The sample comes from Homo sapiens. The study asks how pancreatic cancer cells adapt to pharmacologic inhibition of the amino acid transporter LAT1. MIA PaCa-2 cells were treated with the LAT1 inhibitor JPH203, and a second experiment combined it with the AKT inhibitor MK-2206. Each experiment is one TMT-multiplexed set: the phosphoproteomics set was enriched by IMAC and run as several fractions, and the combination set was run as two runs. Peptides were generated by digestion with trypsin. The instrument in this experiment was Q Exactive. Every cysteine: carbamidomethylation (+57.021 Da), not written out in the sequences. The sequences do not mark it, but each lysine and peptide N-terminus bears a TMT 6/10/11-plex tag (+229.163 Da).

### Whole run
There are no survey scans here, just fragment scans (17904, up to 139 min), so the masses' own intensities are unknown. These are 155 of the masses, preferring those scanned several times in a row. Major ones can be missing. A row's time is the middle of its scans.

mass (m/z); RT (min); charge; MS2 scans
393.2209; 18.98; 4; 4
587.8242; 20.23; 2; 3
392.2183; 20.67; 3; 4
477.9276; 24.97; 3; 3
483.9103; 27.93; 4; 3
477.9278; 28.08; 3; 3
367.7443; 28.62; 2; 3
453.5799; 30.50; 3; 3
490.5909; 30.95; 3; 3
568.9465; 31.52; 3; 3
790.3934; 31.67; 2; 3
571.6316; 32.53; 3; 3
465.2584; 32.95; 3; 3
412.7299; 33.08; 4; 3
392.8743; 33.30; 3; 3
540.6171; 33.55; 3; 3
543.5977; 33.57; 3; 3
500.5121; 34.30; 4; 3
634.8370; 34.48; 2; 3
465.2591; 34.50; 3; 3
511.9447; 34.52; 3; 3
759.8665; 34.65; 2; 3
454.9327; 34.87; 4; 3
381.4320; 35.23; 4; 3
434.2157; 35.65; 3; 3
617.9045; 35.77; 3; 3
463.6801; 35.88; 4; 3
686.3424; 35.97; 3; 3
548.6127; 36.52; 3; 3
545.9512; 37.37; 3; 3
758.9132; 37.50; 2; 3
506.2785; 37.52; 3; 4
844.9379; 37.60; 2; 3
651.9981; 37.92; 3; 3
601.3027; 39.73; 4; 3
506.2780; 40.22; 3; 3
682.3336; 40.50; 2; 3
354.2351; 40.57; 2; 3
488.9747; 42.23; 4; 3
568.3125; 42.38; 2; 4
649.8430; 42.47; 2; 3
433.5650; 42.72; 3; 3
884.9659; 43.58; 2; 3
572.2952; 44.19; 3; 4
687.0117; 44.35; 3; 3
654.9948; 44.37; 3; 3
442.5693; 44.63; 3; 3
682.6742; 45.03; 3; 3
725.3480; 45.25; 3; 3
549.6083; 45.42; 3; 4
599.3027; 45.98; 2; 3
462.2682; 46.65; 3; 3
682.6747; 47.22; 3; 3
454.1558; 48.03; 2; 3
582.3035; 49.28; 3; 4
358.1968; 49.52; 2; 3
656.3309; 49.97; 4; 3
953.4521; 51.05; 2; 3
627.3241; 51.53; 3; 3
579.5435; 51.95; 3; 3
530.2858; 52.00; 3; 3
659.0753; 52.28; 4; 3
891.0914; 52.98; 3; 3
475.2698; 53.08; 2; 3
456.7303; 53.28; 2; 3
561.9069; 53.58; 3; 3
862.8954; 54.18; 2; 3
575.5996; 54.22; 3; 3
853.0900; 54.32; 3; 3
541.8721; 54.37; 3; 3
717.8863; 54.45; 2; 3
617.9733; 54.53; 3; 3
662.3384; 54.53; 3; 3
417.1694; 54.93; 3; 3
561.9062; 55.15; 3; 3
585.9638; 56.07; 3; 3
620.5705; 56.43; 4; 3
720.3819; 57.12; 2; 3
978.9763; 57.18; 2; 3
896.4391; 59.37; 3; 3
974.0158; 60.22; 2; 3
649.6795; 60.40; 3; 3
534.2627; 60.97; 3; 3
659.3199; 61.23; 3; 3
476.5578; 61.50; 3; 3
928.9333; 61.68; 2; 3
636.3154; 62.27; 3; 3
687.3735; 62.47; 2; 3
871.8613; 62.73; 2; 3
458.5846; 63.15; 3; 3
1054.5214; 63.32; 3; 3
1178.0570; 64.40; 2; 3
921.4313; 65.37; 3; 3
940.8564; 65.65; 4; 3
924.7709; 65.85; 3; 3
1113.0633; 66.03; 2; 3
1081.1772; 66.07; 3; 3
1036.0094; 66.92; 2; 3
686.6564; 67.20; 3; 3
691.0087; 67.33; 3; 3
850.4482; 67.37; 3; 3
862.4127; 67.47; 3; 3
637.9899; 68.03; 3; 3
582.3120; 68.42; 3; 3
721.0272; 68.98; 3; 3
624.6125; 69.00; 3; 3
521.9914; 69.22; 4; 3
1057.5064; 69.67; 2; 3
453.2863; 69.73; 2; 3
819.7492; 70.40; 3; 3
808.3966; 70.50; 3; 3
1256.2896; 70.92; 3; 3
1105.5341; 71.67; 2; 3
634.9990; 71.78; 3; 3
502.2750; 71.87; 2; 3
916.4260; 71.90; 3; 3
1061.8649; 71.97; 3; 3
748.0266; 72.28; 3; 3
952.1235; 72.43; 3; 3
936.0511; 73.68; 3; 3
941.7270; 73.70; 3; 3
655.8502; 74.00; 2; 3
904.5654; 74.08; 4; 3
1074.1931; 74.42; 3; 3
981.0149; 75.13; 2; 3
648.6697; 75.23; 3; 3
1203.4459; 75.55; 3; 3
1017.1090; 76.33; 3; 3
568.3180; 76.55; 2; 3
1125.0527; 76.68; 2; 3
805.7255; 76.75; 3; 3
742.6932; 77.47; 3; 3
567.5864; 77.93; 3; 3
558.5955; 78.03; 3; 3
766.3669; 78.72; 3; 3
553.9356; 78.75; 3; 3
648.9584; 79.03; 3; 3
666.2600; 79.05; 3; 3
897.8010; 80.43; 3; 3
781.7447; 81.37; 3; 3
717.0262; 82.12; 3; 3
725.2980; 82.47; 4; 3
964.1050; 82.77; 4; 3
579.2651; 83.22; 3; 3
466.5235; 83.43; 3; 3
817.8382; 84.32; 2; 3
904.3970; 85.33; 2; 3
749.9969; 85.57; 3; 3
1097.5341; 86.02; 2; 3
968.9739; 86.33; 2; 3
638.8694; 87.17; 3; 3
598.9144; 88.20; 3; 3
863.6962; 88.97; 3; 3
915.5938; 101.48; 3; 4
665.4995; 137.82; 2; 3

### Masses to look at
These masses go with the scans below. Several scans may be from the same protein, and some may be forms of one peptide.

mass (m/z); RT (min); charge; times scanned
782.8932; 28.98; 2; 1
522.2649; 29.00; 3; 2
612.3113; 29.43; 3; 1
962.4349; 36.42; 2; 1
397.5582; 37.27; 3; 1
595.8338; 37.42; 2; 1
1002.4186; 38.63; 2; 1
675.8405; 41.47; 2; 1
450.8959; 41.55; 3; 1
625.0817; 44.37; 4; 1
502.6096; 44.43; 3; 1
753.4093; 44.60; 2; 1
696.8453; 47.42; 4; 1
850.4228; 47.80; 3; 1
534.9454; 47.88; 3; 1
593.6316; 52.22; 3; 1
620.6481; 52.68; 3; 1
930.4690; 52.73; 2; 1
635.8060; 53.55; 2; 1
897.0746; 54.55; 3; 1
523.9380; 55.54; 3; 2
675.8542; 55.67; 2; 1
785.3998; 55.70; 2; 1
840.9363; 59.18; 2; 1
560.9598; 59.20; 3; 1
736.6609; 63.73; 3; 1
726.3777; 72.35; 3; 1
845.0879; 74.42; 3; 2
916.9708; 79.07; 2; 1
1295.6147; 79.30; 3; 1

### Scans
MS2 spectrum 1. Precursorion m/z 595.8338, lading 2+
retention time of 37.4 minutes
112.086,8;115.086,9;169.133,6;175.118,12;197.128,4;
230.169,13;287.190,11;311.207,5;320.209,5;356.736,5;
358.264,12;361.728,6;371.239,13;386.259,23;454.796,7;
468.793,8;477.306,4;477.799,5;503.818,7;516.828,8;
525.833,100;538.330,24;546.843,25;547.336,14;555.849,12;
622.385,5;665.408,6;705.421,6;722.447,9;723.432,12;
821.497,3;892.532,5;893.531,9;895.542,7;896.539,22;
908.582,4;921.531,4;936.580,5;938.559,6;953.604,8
Possible peptides:
* GVPRT[Phospho]PVR (firm, 99%)
Labelled peaks: 546.84 p-H3PO4 2+; 386.26 b2; 230.17 cleaved tag; 371.24 y3; 358.26 a2; 175.12 y1; 287.19 b1; 722.45 b5-H3PO4; 112.09 immonium R-NH3; 361.73 b5-H3PO4 2+; 622.39 b4-NH3; 311.21 b4-H2O 2+; 320.21 b4 2+

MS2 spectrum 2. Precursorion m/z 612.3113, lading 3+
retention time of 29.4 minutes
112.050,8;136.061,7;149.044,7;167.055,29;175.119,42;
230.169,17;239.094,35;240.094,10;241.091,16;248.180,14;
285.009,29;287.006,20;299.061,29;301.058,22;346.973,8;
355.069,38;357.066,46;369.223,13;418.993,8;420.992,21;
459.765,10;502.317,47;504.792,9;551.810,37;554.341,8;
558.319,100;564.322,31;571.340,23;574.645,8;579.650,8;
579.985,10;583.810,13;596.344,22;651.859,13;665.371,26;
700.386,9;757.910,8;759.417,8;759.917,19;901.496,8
Possible peptides: no confident match

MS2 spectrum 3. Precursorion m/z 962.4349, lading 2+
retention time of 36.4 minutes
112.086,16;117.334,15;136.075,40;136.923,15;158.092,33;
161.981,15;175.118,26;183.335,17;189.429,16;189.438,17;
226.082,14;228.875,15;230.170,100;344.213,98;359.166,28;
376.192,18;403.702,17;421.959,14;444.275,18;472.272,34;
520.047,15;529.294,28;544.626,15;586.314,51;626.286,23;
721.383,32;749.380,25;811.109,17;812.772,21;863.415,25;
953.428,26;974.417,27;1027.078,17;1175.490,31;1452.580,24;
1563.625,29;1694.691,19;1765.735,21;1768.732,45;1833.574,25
Possible peptides:
* NQGGYGGSSSSSSYGSGR (firm, 99%)
Labelled peaks: 230.17 cleaved tag; 344.21 b1; 586.31 b4; 136.08 immonium Y; 472.27 b2; 158.09 y1-NH3; 721.38 a5; 1175.49 y13; 1563.63 y17-NH3; 529.29 b3; 359.17 y4-NH3; 974.42 y10; 175.12 y1; 953.43 p-H2O 2+; 863.42 b7; 749.38 b5; 1452.58 y16; 626.29 y6; 376.19 y4; 444.28 a2; 112.09 immonium R-NH3

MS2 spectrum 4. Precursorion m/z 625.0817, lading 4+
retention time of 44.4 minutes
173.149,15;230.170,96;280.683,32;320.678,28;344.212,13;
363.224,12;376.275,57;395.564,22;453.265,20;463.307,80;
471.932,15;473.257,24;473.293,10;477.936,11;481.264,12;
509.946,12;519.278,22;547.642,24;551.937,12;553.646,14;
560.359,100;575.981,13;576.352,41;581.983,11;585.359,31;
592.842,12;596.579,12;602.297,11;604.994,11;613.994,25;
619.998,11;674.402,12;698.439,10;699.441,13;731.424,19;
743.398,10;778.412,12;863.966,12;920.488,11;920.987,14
Possible peptides:
* NEERKS[Phospho]QENLGNPSK (firm, 99%)
Labelled peaks: 560.36 y3; 230.17 cleaved tag; 463.31 y2; 376.28 y1; 280.68 y3 2+; 473.26 b2; 731.42 y5; 920.99 b12-H3PO4 2+ isotope; 344.21 b1; 551.94 b9 3+; 592.84 b6-H3PO4 2+; 778.41 b9-H3PO4 2+; 674.40 y4; 920.49 b12-H3PO4 2+; 602.30 b3

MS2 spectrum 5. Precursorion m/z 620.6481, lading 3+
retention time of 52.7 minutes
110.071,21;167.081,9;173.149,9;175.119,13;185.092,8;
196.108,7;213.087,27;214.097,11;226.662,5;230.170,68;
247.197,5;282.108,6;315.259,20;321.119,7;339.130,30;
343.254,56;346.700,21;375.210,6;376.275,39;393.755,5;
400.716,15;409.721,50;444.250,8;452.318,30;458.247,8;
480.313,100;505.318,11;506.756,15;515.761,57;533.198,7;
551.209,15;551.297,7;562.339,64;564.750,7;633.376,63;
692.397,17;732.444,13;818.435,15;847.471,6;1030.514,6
Possible peptides:
* LHPDGS[Phospho]PDVAGEK (firm, 99%)
Labelled peaks: 480.31 b2; 230.17 cleaved tag; 562.34 y3; 633.38 y4; 515.76 b8-H3PO4 2+; 343.25 b1; 409.72 b6-H3PO4 2+; 376.28 y1; 452.32 a2; 213.09 internal PD; 110.07 immonium H; 346.70 b4 2+; 315.26 a1; 692.40 b4; 818.44 b6-H3PO4; 732.44 y5; 505.32 y2; 185.09 internal PD-CO; 458.25 b7-H3PO4 2+; 564.75 b8 2+; 1030.51 b8-H3PO4; 847.47 y6; 375.21 b5 2+

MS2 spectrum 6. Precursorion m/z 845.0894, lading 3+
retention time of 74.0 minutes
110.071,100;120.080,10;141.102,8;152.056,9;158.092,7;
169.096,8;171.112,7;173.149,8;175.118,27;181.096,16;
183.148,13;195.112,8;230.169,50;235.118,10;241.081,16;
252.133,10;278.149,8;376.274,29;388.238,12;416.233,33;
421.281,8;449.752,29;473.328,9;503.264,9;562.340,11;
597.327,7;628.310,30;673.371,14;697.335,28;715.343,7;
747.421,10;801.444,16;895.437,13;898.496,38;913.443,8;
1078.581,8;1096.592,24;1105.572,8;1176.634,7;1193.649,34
Possible peptides:
* GEPDSPT[Phospho]PLHPPTPPILSTDR (good, 90%)
* GEPDS[Phospho]PTPLHPPTPPILSTDR (speculative, 10%)
The doubt is over which residue is modified.
Labelled peaks for the leading candidate: 110.07 immonium H; 230.17 cleaved tag; 898.50 y8; 1193.65 y11; 416.23 b2; 628.31 b4; 449.75 y8 2+; 697.34 b5-H2O; 175.12 y1; 1096.59 y10; 801.44 y7; 895.44 b7-H3PO4; 388.24 a2; 235.12 internal HP; 195.11 internal PP; 1078.58 y10-H2O; 1105.57 b9-H3PO4; 421.28 internal PPIL; 715.34 b5; 158.09 y1-NH3; 597.33 y11 2+

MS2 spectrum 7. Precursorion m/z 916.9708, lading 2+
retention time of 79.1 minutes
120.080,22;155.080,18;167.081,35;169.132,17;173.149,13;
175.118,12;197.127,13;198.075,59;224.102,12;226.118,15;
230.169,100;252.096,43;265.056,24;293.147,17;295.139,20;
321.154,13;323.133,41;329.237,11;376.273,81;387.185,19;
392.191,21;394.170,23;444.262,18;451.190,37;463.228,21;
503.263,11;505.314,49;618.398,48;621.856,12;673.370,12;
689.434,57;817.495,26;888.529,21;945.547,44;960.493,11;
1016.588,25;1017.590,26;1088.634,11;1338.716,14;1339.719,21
Possible peptides: no confident match

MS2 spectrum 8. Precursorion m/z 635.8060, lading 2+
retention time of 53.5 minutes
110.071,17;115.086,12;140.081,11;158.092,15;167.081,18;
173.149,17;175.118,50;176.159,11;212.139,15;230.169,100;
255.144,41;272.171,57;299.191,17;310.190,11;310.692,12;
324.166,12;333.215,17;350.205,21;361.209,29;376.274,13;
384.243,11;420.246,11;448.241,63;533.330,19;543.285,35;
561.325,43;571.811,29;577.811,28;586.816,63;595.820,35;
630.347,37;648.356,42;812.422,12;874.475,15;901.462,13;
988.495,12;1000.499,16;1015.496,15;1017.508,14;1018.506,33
Possible peptides:
* MSLSPSS[Phospho]PR (tentative, 55%)
* MSLS[Phospho]PSSPR (tentative, 40%)
The doubt is over which residue is modified.
Labelled peaks for the leading candidate: 230.17 cleaved tag; 448.24 b2; 586.82 p-H3PO4 2+; 272.17 y2; 175.12 y1; 561.33 b3; 648.36 b4; 255.14 y2-NH3; 630.35 b4-H2O; 361.21 b1; 533.33 a3; 333.22 a1; 158.09 y1-NH3; 901.46 b7-H3PO4; 812.42 y8-H3PO4; 420.25 a2

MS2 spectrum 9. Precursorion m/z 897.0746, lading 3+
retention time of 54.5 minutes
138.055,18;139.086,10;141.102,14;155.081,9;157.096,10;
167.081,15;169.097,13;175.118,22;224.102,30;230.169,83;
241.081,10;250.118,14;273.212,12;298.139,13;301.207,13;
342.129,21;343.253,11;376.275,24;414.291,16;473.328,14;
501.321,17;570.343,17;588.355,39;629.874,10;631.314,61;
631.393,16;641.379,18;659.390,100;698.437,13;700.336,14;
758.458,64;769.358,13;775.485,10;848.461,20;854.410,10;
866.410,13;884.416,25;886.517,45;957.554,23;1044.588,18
Possible peptides:
* ALSSAVQASPTS[Phospho]PGGSPSS[Phospho]PSSGQR (tentative, 40%)
* ALSSAVQASPTSPGGS[Phospho]PSS[Phospho]PSSGQR (tentative, 40%)
* ALSSAVQASPT[Phospho]SPGGSPSS[Phospho]PSSGQR (speculative, 10%)
The doubt is over which residue is modified.
Labelled peaks for the leading candidate: 659.39 b5; 230.17 cleaved tag; 758.46 b6; 631.31 y6; 886.52 b7; 588.36 b4; 884.42 y9-H3PO4; 957.55 b8; 175.12 y1; 1044.59 b9; 641.38 b5-H2O; 501.32 b3; 570.34 b4-H2O; 414.29 b2; 631.39 a5; 473.33 a3; 700.34 y7-H3PO4; 301.21 b1; 273.21 a1; 155.08 internal PG

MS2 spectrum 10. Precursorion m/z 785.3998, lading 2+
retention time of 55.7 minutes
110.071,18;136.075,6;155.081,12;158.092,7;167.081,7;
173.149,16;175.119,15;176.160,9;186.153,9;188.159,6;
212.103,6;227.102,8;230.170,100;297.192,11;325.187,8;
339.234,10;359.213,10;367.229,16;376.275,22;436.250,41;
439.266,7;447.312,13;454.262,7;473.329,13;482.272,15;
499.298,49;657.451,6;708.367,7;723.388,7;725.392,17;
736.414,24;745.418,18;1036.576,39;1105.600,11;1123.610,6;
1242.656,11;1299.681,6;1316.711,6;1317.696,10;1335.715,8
Possible peptides:
* HS[Phospho]PTLPEPGGLR (good, 90%)
Labelled peaks: 230.17 cleaved tag; 499.30 y5; 436.25 b2-H3PO4; 1036.58 y10; 736.41 p-H3PO4 2+; 110.07 immonium H; 725.39 y7; 367.23 b1; 175.12 y1; 482.27 y5-NH3; 155.08 internal PG; 1105.60 y11-H3PO4; 339.23 a1; 227.10 internal PE; 325.19 internal PGGL; 158.09 y1-NH3; 708.37 y7-NH3; 212.10 internal PGG

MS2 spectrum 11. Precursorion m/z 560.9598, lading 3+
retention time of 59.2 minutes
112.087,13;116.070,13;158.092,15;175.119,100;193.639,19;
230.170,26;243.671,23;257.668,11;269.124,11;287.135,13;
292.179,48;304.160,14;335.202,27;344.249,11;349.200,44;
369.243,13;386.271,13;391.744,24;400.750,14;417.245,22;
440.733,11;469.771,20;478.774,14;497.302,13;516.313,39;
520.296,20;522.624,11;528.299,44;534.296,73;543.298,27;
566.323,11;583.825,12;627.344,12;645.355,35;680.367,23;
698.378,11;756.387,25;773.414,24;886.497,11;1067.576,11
Possible peptides:
* RQS[Phospho]NLQEVLER (firm, 99%)
Labelled peaks: 175.12 y1; 534.30 b7-H3PO4 2+; 292.18 b3-H3PO4 2+; 349.20 b4-H3PO4 2+; 528.30 p-H3PO4 3+; 516.31 y4; 645.36 y5; 230.17 cleaved tag; 756.39 y6-NH3; 773.41 y6; 417.25 y3; 469.77 b6-H3PO4 2+; 193.64 b1 2+; 158.09 y1-NH3; 304.16 y2; 497.30 b2-NH3; 386.27 b1; 112.09 immonium R-NH3; 287.14 y2-NH3; 583.83 b8-H3PO4 2+; 627.34 y5-H2O; 1067.58 b7-H3PO4; 886.50 y7; 257.67 b2 2+

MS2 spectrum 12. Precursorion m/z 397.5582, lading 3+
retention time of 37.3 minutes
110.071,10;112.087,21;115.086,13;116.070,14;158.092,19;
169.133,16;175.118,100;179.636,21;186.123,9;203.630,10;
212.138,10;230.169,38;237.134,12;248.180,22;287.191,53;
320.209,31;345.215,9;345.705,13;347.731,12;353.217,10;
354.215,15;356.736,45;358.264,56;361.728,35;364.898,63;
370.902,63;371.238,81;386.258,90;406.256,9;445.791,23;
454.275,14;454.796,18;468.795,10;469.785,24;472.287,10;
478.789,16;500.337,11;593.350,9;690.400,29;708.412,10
The same neutral mass as scan 1, in a different charge state and at about the same time. Recurring here: scan 1's b1, b2, b4 2+, y1 and y3.
Possible peptides:
* GVPRT[Phospho]PVR (firm, 99%)
Labelled peaks: 175.12 y1; 386.26 b2; 371.24 y3; 364.90 p-H3PO4 3+; 358.26 a2; 287.19 b1; 230.17 cleaved tag; 361.73 b5-H3PO4 2+; 320.21 b4 2+; 112.09 immonium R-NH3; 158.09 y1-NH3; 354.22 y3-NH3; 454.28 y4-H3PO4; 186.12 y3 2+

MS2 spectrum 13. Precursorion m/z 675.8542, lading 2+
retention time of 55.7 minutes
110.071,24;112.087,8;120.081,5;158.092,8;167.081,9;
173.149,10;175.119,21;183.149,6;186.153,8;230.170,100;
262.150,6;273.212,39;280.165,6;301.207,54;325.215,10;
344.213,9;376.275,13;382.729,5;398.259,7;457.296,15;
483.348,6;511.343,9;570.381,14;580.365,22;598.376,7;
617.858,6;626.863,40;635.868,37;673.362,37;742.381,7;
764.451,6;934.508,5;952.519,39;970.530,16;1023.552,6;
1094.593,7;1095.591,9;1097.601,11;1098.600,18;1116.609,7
Possible peptides:
* APLS[Phospho]PSLNSR (good, 95%)
Labelled peaks: 230.17 cleaved tag; 301.21 b1; 626.86 p-H3PO4 2+; 952.52 y9-H3PO4; 273.21 a1; 673.36 y6; 580.37 b4-H3PO4; 175.12 y1; 511.34 b3; 112.09 immonium R-NH3; 158.09 y1-NH3; 742.38 y7-H3PO4; 398.26 b2; 262.15 y2; 483.35 a3; 764.45 b6-H3PO4

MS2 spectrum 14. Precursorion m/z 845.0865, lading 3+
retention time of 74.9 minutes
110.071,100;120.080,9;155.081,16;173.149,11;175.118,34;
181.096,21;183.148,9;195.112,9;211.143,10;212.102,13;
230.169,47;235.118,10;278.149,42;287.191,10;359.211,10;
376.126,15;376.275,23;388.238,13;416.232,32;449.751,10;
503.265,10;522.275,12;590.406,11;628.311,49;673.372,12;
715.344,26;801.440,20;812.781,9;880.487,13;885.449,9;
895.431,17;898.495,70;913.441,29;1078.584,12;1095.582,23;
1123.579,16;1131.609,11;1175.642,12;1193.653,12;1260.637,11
The same precursor as scan 6. A modification may sit on another residue here, which would move the fragments between the two sites. Shared peaks include scan 6's b2, b4, b5, y1, y7, y8 and y8 2+.
Possible peptides:
* GEPDSPTPLHPPT[Phospho]PPILSTDR (firm, 99%)
Labelled peaks: 110.07 immonium H; 898.50 y8; 628.31 b4; 230.17 cleaved tag; 175.12 y1; 416.23 b2; 913.44 b7; 715.34 b5; 1095.58 a9; 801.44 y7; 895.43 b7-H2O; 1123.58 b9; 376.13 internal PPT[Phospho]; 388.24 a2; 880.49 y8-H2O; 1078.58 y10-H3PO4; 1175.64 y11-H3PO4; 1260.64 b10; 449.75 y8 2+; 211.14 internal PL; 235.12 internal HP; 287.19 b1; 195.11 internal PP; 885.45 a7; 183.15 internal PL-CO

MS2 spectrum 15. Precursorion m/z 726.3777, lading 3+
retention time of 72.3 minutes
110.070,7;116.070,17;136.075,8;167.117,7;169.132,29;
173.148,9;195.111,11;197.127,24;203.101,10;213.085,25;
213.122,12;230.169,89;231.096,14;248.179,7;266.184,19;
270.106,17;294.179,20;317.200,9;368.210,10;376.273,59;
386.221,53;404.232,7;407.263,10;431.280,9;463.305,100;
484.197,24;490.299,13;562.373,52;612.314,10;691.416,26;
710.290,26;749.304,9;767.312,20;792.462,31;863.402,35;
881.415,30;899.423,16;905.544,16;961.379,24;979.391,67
Possible peptides:
* SS[Phospho]PEGPDPPVLTEVSK (firm, 98%)
Labelled peaks: 463.31 y2; 230.17 cleaved tag; 979.39 b7; 376.27 y1; 386.22 b2-H3PO4; 562.37 y3; 792.46 y5; 881.42 b7-H3PO4; 169.13 internal PV-CO; 691.42 y4; 710.29 b4; 213.09 internal PD; 197.13 internal PV; 484.20 b2; 961.38 b7-H2O; 294.18 internal PPV; 767.31 b5; 270.11 internal GPD; 905.54 y6; 231.10 internal TE; 195.11 internal PP; 612.31 b4-H3PO4; 407.26 internal PPVL; 203.10 internal TE-CO; 749.30 b5-H2O; 317.20 b1; 167.12 internal PP-CO

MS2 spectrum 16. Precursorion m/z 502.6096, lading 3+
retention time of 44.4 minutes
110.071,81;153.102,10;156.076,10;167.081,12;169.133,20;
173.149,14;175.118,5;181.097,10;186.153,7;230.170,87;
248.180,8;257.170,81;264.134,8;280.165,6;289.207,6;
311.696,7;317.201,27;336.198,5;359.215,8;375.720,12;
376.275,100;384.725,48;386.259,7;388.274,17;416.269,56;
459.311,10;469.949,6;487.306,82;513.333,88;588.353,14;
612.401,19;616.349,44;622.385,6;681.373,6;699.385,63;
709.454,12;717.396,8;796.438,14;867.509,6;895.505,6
Possible peptides:
* SVAET[Phospho]PVHK (firm, 99%)
Labelled peaks: 376.28 y1; 513.33 y2; 230.17 cleaved tag; 487.31 b3; 110.07 immonium H; 257.17 y2 2+; 699.39 b5-H3PO4; 416.27 b2; 616.35 b4; 317.20 b1; 612.40 y3; 388.27 a2; 796.44 b6-H3PO4; 588.35 a4; 709.45 y4; 459.31 a3; 895.51 b7-H3PO4; 469.95 p-H3PO4 3+; 289.21 a1

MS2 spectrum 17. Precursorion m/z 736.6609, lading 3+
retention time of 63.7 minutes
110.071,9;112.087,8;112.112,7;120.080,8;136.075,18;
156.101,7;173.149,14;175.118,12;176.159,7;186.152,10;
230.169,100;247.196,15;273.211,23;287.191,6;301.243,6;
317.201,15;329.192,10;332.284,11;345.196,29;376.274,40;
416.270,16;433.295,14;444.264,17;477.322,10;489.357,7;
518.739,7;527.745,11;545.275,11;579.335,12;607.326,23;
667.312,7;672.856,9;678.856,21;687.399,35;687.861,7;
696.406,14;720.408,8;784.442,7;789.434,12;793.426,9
Possible peptides: none found

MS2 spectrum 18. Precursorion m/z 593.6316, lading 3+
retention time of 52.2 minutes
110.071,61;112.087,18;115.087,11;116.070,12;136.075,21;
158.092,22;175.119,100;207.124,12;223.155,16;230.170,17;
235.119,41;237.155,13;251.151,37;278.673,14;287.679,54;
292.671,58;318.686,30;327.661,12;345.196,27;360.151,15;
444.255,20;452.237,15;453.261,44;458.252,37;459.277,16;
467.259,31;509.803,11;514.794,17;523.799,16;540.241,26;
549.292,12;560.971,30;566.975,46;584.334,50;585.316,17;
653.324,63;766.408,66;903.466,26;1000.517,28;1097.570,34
Possible peptides:
* DRT[Phospho]PPHLLYSDR (firm, 99%)
Labelled peaks: 175.12 y1; 766.41 y6; 653.32 y5; 110.07 immonium H; 292.67 b3-H3PO4 2+; 584.33 b3-H3PO4; 235.12 internal PH; 458.25 b6-H3PO4 2+; 251.15 b2 2+; 1097.57 y9; 560.97 p-H3PO4 3+; 1000.52 y8; 345.20 b1; 540.24 y4; 903.47 y7; 158.09 y1-NH3; 136.08 immonium Y; 112.09 immonium R-NH3; 514.79 b7-H3PO4 2+; 230.17 cleaved tag; 360.15 y3-NH3; 452.24 y7 2+; 207.12 internal PH-CO; 549.29 y9 2+

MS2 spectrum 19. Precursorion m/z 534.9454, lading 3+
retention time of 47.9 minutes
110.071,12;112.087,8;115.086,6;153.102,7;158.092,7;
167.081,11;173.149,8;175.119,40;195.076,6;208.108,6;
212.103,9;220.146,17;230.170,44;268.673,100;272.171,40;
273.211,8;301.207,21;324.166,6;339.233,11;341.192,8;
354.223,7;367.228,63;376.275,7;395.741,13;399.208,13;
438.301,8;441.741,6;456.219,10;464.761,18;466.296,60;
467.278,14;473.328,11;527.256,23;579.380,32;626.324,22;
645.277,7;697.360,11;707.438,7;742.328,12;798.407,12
Possible peptides:
* HVLQTAVADS[Phospho]PR (firm, 99%)
Labelled peaks: 367.23 b1; 466.30 b2; 230.17 cleaved tag; 272.17 y2; 175.12 y1; 579.38 b3; 527.26 y5-H3PO4; 626.32 y6-H3PO4; 395.74 b5-H2O 2+; 110.07 immonium H; 798.41 y8-H3PO4; 697.36 y7-H3PO4; 339.23 a1; 456.22 y4-H3PO4; 438.30 a2; 341.19 y3-H3PO4; 112.09 immonium R-NH3; 707.44 b4; 158.09 y1-NH3; 354.22 b4 2+

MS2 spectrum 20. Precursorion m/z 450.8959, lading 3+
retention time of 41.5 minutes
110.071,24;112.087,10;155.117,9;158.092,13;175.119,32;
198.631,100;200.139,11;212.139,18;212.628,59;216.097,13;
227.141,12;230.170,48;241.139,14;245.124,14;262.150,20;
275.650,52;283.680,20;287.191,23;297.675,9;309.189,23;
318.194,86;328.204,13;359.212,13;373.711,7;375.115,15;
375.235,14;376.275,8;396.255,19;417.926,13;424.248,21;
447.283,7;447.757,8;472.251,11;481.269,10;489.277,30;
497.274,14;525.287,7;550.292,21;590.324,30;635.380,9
Possible peptides:
* GHGS[Phospho]LTNISR (firm, 99%)
Labelled peaks: 212.63 b2 2+; 275.65 b4-H3PO4 2+; 230.17 cleaved tag; 175.12 y1; 489.28 y4; 590.32 y5; 110.07 immonium H; 287.19 b1; 424.25 b2; 550.29 b4-H3PO4; 262.15 y2; 396.26 a2; 375.24 y3; 245.12 y2-NH3; 241.14 b3 2+; 216.10 internal TN; 158.09 y1-NH3; 472.25 y4-NH3; 481.27 b3; 112.09 immonium R-NH3

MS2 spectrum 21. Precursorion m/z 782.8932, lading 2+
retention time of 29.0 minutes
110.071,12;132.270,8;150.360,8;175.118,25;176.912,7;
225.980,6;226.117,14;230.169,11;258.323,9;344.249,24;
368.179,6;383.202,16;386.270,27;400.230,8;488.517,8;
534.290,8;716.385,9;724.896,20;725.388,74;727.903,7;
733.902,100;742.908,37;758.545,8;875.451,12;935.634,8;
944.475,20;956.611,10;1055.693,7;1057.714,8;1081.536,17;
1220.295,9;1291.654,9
Possible peptides:
* RHS[Phospho]TSSLSPQR (tentative, 45%)
* RHSTSSLS[Phospho]PQR (speculative, 30%)
* RHSTS[Phospho]SLSPQR (speculative, 10%)
* RHSTSS[Phospho]LSPQR (speculative, 10%)
The doubt is over which residue is modified.
Labelled peaks for the leading candidate: 733.90 p-H3PO4 2+; 386.27 b1; 175.12 y1; 944.48 y9-H3PO4; 1081.54 y10-H3PO4; 383.20 y3-NH3; 226.12 internal PQ; 110.07 immonium H; 875.45 y8; 230.17 cleaved tag; 400.23 y3; 534.29 b8-H3PO4 2+

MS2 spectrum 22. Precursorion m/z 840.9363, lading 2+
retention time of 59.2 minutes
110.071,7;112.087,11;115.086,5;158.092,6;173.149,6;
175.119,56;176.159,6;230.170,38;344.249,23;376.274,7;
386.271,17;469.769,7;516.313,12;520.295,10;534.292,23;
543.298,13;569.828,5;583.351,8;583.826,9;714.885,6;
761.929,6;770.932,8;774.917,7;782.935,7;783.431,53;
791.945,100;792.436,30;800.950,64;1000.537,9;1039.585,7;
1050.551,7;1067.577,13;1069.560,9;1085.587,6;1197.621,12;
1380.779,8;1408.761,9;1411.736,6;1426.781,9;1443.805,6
The same neutral mass as scan 11, in a different charge state and at about the same time. The peaks in common include that scan's b1, y1 and y4.
Possible peptides:
* RQS[Phospho]NLQEVLER (firm, 99%)
Labelled peaks: 791.95 p-H3PO4 2+; 175.12 y1; 230.17 cleaved tag; 534.29 b7-H3PO4 2+; 386.27 b1; 1067.58 b7-H3PO4; 516.31 y4; 1197.62 y10-H3PO4; 112.09 immonium R-NH3; 583.83 b8-H3PO4 2+; 1000.54 y8; 1069.56 y9-H3PO4; 1408.76 b10-H3PO4; 583.35 b3-H3PO4; 469.77 b6-H3PO4 2+; 158.09 y1-NH3

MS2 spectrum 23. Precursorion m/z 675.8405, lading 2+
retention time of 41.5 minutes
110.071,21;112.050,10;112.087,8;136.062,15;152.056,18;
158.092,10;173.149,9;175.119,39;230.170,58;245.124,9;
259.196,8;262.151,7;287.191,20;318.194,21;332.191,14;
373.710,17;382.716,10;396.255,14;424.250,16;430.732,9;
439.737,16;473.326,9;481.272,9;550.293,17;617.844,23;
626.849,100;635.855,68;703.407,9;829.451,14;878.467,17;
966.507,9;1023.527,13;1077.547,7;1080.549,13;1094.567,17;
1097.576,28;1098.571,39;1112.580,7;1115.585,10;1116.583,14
Same neutral mass as scan 20, in a different charge state and at about the same time. Shared peaks include that scan's b1, b2, b3, y1 and y2.
Possible peptides:
* GHGS[Phospho]LTNISR (firm, 98%)
Labelled peaks: 626.85 p-H3PO4 2+; 230.17 cleaved tag; 175.12 y1; 110.07 immonium H; 287.19 b1; 550.29 b4-H3PO4; 878.47 b7-H3PO4; 439.74 b7-H3PO4 2+; 424.25 b2; 829.45 y8-H3PO4; 396.26 a2; 332.19 b5-H3PO4 2+; 158.09 y1-NH3; 382.72 b6-H3PO4 2+; 966.51 y9-H3PO4; 245.12 y2-NH3; 703.41 y6; 481.27 b3; 112.09 immonium R-NH3; 259.20 a1; 262.15 y2

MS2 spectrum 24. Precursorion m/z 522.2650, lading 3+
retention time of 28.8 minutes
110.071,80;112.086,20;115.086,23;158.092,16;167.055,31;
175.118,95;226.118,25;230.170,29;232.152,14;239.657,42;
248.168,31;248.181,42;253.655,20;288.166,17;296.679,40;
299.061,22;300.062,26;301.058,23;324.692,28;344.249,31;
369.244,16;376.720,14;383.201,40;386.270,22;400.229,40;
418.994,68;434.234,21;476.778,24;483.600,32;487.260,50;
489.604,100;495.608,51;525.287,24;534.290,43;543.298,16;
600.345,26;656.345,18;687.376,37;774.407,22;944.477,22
Possible peptides:
* RHS[Phospho]TSSLSPQR (good, 95%)
Labelled peaks: 489.60 p-H3PO4 3+; 175.12 y1; 110.07 immonium H; 487.26 y4; 534.29 b8-H3PO4 2+; 296.68 b3-H3PO4 2+; 400.23 y3; 383.20 y3-NH3; 687.38 y6; 230.17 cleaved tag; 600.35 y5; 226.12 internal PQ; 774.41 y7; 386.27 b1; 944.48 y9-H3PO4; 434.23 b6-H3PO4 2+; 112.09 immonium R-NH3; 253.66 b2-NH3 2+; 158.09 y1-NH3

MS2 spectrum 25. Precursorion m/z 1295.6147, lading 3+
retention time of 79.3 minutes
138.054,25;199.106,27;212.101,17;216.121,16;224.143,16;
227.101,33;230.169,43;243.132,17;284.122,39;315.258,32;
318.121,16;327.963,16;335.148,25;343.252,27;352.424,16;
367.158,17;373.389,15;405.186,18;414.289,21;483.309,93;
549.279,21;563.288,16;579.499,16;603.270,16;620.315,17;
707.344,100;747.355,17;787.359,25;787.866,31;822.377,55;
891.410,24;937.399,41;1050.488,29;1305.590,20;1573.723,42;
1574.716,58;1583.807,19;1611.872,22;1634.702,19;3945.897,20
Possible peptides: none found

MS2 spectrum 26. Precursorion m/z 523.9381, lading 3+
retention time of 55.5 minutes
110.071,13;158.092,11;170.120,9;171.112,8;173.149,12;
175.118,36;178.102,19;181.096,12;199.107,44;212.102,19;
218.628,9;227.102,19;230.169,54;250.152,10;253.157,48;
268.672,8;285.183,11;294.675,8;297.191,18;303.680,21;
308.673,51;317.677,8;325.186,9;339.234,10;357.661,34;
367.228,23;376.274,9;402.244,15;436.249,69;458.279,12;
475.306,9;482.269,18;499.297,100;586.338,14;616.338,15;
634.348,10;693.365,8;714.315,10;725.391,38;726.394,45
The same neutral mass as scan 10, at another charge and at about the same time. The peaks in common include that scan's b1, y1, y5 and y7.
Possible peptides:
* HS[Phospho]PTLPEPGGLR (firm, 99%)
Labelled peaks: 499.30 y5; 436.25 b2-H3PO4; 230.17 cleaved tag; 199.11 internal PT; 725.39 y7; 175.12 y1; 357.66 b4-H2O 2+; 367.23 b1; 227.10 internal PE; 212.10 internal PGG; 482.27 y5-NH3; 402.24 y4; 110.07 immonium H; 181.10 internal PT-H2O; 158.09 y1-NH3; 250.15 y5 2+; 339.23 a1; 714.32 b4-H2O; 634.35 b4-H3PO4; 325.19 internal PGGL; 218.63 b2-H3PO4 2+; 317.68 b4-H3PO4 2+; 171.11 internal GL

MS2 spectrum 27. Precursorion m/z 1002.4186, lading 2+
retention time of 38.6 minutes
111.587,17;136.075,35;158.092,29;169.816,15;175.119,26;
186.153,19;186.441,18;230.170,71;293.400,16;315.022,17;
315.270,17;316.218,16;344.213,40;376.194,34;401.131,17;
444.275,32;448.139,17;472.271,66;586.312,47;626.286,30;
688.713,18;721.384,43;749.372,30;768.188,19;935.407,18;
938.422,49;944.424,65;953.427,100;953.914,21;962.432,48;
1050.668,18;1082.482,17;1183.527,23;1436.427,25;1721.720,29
Possible peptides:
* NQGGYGGSSSSS[Phospho]SYGSGR (speculative, 30%)
* NQGGYGGS[Phospho]SSSSSYGSGR (speculative, 15%)
* NQGGYGGSS[Phospho]SSSSYGSGR (speculative, 15%)
* NQGGYGGSSS[Phospho]SSSYGSGR (speculative, 15%)
The doubt is over which residue is modified.
Labelled peaks for the leading candidate: 953.43 p-H3PO4 2+; 230.17 cleaved tag; 472.27 b2; 586.31 b4; 721.38 a5; 344.21 b1; 136.08 immonium Y; 376.19 y4; 444.28 a2; 626.29 y6; 749.37 b5; 158.09 y1-NH3; 175.12 y1; 316.22 a1

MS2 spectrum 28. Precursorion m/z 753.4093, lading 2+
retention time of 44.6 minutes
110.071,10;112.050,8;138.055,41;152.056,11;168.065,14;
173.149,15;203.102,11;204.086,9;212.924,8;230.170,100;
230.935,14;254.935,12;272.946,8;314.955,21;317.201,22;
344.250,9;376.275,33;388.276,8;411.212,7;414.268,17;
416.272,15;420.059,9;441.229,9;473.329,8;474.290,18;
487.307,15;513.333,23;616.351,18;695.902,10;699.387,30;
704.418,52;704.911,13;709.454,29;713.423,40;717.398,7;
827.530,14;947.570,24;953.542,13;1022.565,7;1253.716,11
Same neutral mass as scan 16, in a different charge state and at about the same time. Shared peaks include scan 16's b1, b2, b3, b4, y1, y2 and y4.
Possible peptides:
* SVAET[Phospho]PVHK (firm, 99%)
Labelled peaks: 230.17 cleaved tag; 704.42 p-H3PO4 2+; 376.28 y1; 699.39 b5-H3PO4; 709.45 y4; 513.33 y2; 317.20 b1; 616.35 b4; 487.31 b3; 416.27 b2; 110.07 immonium H; 388.28 a2

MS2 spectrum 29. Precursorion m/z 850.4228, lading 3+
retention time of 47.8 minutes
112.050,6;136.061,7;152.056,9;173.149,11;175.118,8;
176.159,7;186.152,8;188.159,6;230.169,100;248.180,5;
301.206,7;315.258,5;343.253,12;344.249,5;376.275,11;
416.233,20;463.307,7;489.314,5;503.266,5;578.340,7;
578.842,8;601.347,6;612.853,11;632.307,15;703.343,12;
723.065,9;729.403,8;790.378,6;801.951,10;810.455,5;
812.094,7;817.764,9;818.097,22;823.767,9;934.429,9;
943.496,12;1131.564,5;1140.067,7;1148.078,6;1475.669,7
Possible peptides:
* ADSEASSGPVTEDKSS[Phospho]SK (tentative, 55%)
* ADSEASSGPVTEDKS[Phospho]SSK (speculative, 30%)
* ADSEASSGPVT[Phospho]EDKSSSK (speculative, 10%)
The doubt is over which residue is modified.
Labelled peaks for the leading candidate: 230.17 cleaved tag; 818.10 p-H3PO4 3+ isotope; 416.23 b2; 632.31 b4; 703.34 b5; 376.28 y1; 934.43 b8; 817.76 p-H3PO4 3+; 1475.67 b13; 463.31 y2; 301.21 b1; 790.38 b6; 503.27 b3

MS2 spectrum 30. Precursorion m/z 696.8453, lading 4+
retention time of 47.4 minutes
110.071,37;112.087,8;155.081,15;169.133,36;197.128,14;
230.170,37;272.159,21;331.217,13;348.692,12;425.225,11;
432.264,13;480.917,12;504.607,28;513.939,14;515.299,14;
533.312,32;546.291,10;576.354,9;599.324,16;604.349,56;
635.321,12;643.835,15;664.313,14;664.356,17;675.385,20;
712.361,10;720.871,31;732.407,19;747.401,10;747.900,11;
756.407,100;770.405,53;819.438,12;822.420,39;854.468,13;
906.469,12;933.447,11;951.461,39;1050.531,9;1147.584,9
Possible peptides:
* TTTAAGSSHSRPGVPVEGS[Phospho]PGRNPGV (firm, 99%)
Labelled peaks: 604.35 b4; 770.41 b14 2+; 951.46 y10-H3PO4; 822.42 y9-H3PO4; 110.07 immonium H; 230.17 cleaved tag; 169.13 internal VP-CO; 533.31 b3; 720.87 b13 2+; 272.16 y3; 675.39 b5; 732.41 b6; 599.32 y6; 643.84 b11 2+; 155.08 internal PG; 197.13 internal VP; 513.94 b14 3+; 515.30 b3-H2O; 432.26 b2; 331.22 b1; 819.44 b7; 480.92 b13 3+; 348.69 y7 2+; 635.32 b11-NH3 2+; 906.47 b8; 425.23 internal PGRN; 712.36 b13-NH3 2+; 546.29 b15 3+; 1147.58 y12-H3PO4; 1050.53 y11-H3PO4; 576.35 a4; 112.09 immonium R-NH3

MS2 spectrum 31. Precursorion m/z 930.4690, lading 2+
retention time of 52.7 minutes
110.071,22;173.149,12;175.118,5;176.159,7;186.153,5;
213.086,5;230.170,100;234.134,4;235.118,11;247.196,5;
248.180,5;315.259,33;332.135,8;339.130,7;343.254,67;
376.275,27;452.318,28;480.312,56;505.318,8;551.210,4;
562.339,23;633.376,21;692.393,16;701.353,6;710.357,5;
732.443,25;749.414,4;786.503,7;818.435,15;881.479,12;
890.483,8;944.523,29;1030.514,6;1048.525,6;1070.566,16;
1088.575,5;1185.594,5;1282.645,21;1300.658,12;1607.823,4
The same neutral mass as scan 5, at another charge and at about the same time. The peaks in common include scan 5's b1, b2, b4, y1, y2, y3, y4 and y5.
Possible peptides:
* LHPDGS[Phospho]PDVAGEK (firm, 99%)
Labelled peaks: 230.17 cleaved tag; 343.25 b1; 480.31 b2; 315.26 a1; 944.52 y7; 452.32 a2; 376.28 y1; 732.44 y5; 562.34 y3; 110.07 immonium H; 633.38 y4; 1282.65 y11-H3PO4; 1070.57 y9-H3PO4; 692.39 b4; 818.44 b6-H3PO4; 881.48 p-H3PO4 2+; 235.12 internal HP; 505.32 y2; 1030.51 b8-H3PO4; 710.36 y12-H3PO4 2+; 1185.59 y10-H3PO4; 213.09 internal PD; 749.41 b5

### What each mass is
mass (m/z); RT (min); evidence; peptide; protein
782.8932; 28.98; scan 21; RHS[Phospho]TSSLSPQR (site uncertain); KMT2A
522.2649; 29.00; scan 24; RHS[Phospho]TSSLSPQR; KMT2A
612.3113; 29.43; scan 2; unlabelled; -
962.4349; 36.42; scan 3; NQGGYGGSSSSSSYGSGR; HNRNPA1 (or a close relative)
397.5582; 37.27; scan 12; GVPRT[Phospho]PVR; TICRR
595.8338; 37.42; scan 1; GVPRT[Phospho]PVR; TICRR
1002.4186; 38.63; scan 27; NQGGYGGSSSSS[Phospho]SYGSGR (only a guess); HNRNPA1 (or a close relative), if the peptide is right
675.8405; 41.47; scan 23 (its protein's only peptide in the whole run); GHGS[Phospho]LTNISR; SRGAP1 (rests on one peptide)
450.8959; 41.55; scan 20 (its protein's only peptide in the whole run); GHGS[Phospho]LTNISR; SRGAP1 (rests on one peptide)
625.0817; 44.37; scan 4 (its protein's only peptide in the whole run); NEERKS[Phospho]QENLGNPSK; FAM234A (rests on one peptide)
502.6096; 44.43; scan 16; SVAET[Phospho]PVHK; TICRR
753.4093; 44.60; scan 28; SVAET[Phospho]PVHK; TICRR
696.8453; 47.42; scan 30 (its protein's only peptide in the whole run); TTTAAGSSHSRPGVPVEGS[Phospho]PGRNPGV; CNNM3 (rests on one peptide)
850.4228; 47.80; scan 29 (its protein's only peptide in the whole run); ADSEASSGPVTEDKSS[Phospho]SK (site uncertain); SRGAP1 (rests on one peptide)
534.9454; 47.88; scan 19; HVLQTAVADS[Phospho]PR; TICRR
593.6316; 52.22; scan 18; DRT[Phospho]PPHLLYSDR; RBM15B
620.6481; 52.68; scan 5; LHPDGS[Phospho]PDVAGEK; TICRR
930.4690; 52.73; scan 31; LHPDGS[Phospho]PDVAGEK; TICRR
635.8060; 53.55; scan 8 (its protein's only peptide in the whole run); MSLSPSS[Phospho]PR (site uncertain); ANKLE2 (rests on one peptide)
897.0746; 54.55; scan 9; ALSSAVQASPTS[Phospho]PGGSPSS[Phospho]PSSGQR (site uncertain); KMT2A
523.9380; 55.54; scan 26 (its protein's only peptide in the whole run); HS[Phospho]PTLPEPGGLR; MEX3D (rests on one peptide)
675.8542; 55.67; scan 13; APLS[Phospho]PSLNSR; FBXO42
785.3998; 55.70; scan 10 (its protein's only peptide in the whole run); HS[Phospho]PTLPEPGGLR; MEX3D (rests on one peptide)
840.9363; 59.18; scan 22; RQS[Phospho]NLQEVLER; OFD1
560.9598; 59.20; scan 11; RQS[Phospho]NLQEVLER; OFD1
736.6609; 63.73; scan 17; unlabelled; -
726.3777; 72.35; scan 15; SS[Phospho]PEGPDPPVLTEVSK; KMT2A
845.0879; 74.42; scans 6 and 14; GEPDSPTPLHPPT[Phospho]PPILSTDR; KMT2A
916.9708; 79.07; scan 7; unlabelled; -
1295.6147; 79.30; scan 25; unlabelled; -

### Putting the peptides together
- Scans 1, 5, 12, 16, 19, 28 and 31: 4 peptides of Treslin (TICRR, Q7Z2Z1). These scans cover residues 432-443, 562-569, 594-606 and 965-973 of its 1910 residues.
- Scans 6, 9, 14, 15, 21 and 24: 4 peptides of Histone-lysine N-methyltransferase 2A (KMT2A, Q03164). These scans cover residues 1684-1699, 1833-1853, 2194-2204 and 3500-3524 of its 3969 residues.
- Scans 20, 23 and 29: 2 peptides of SLIT-ROBO Rho GTPase-activating protein 1 (SRGAP1, Q7Z6B7). These scans cover residues 814-831 and 914-923 of its 1085 residues.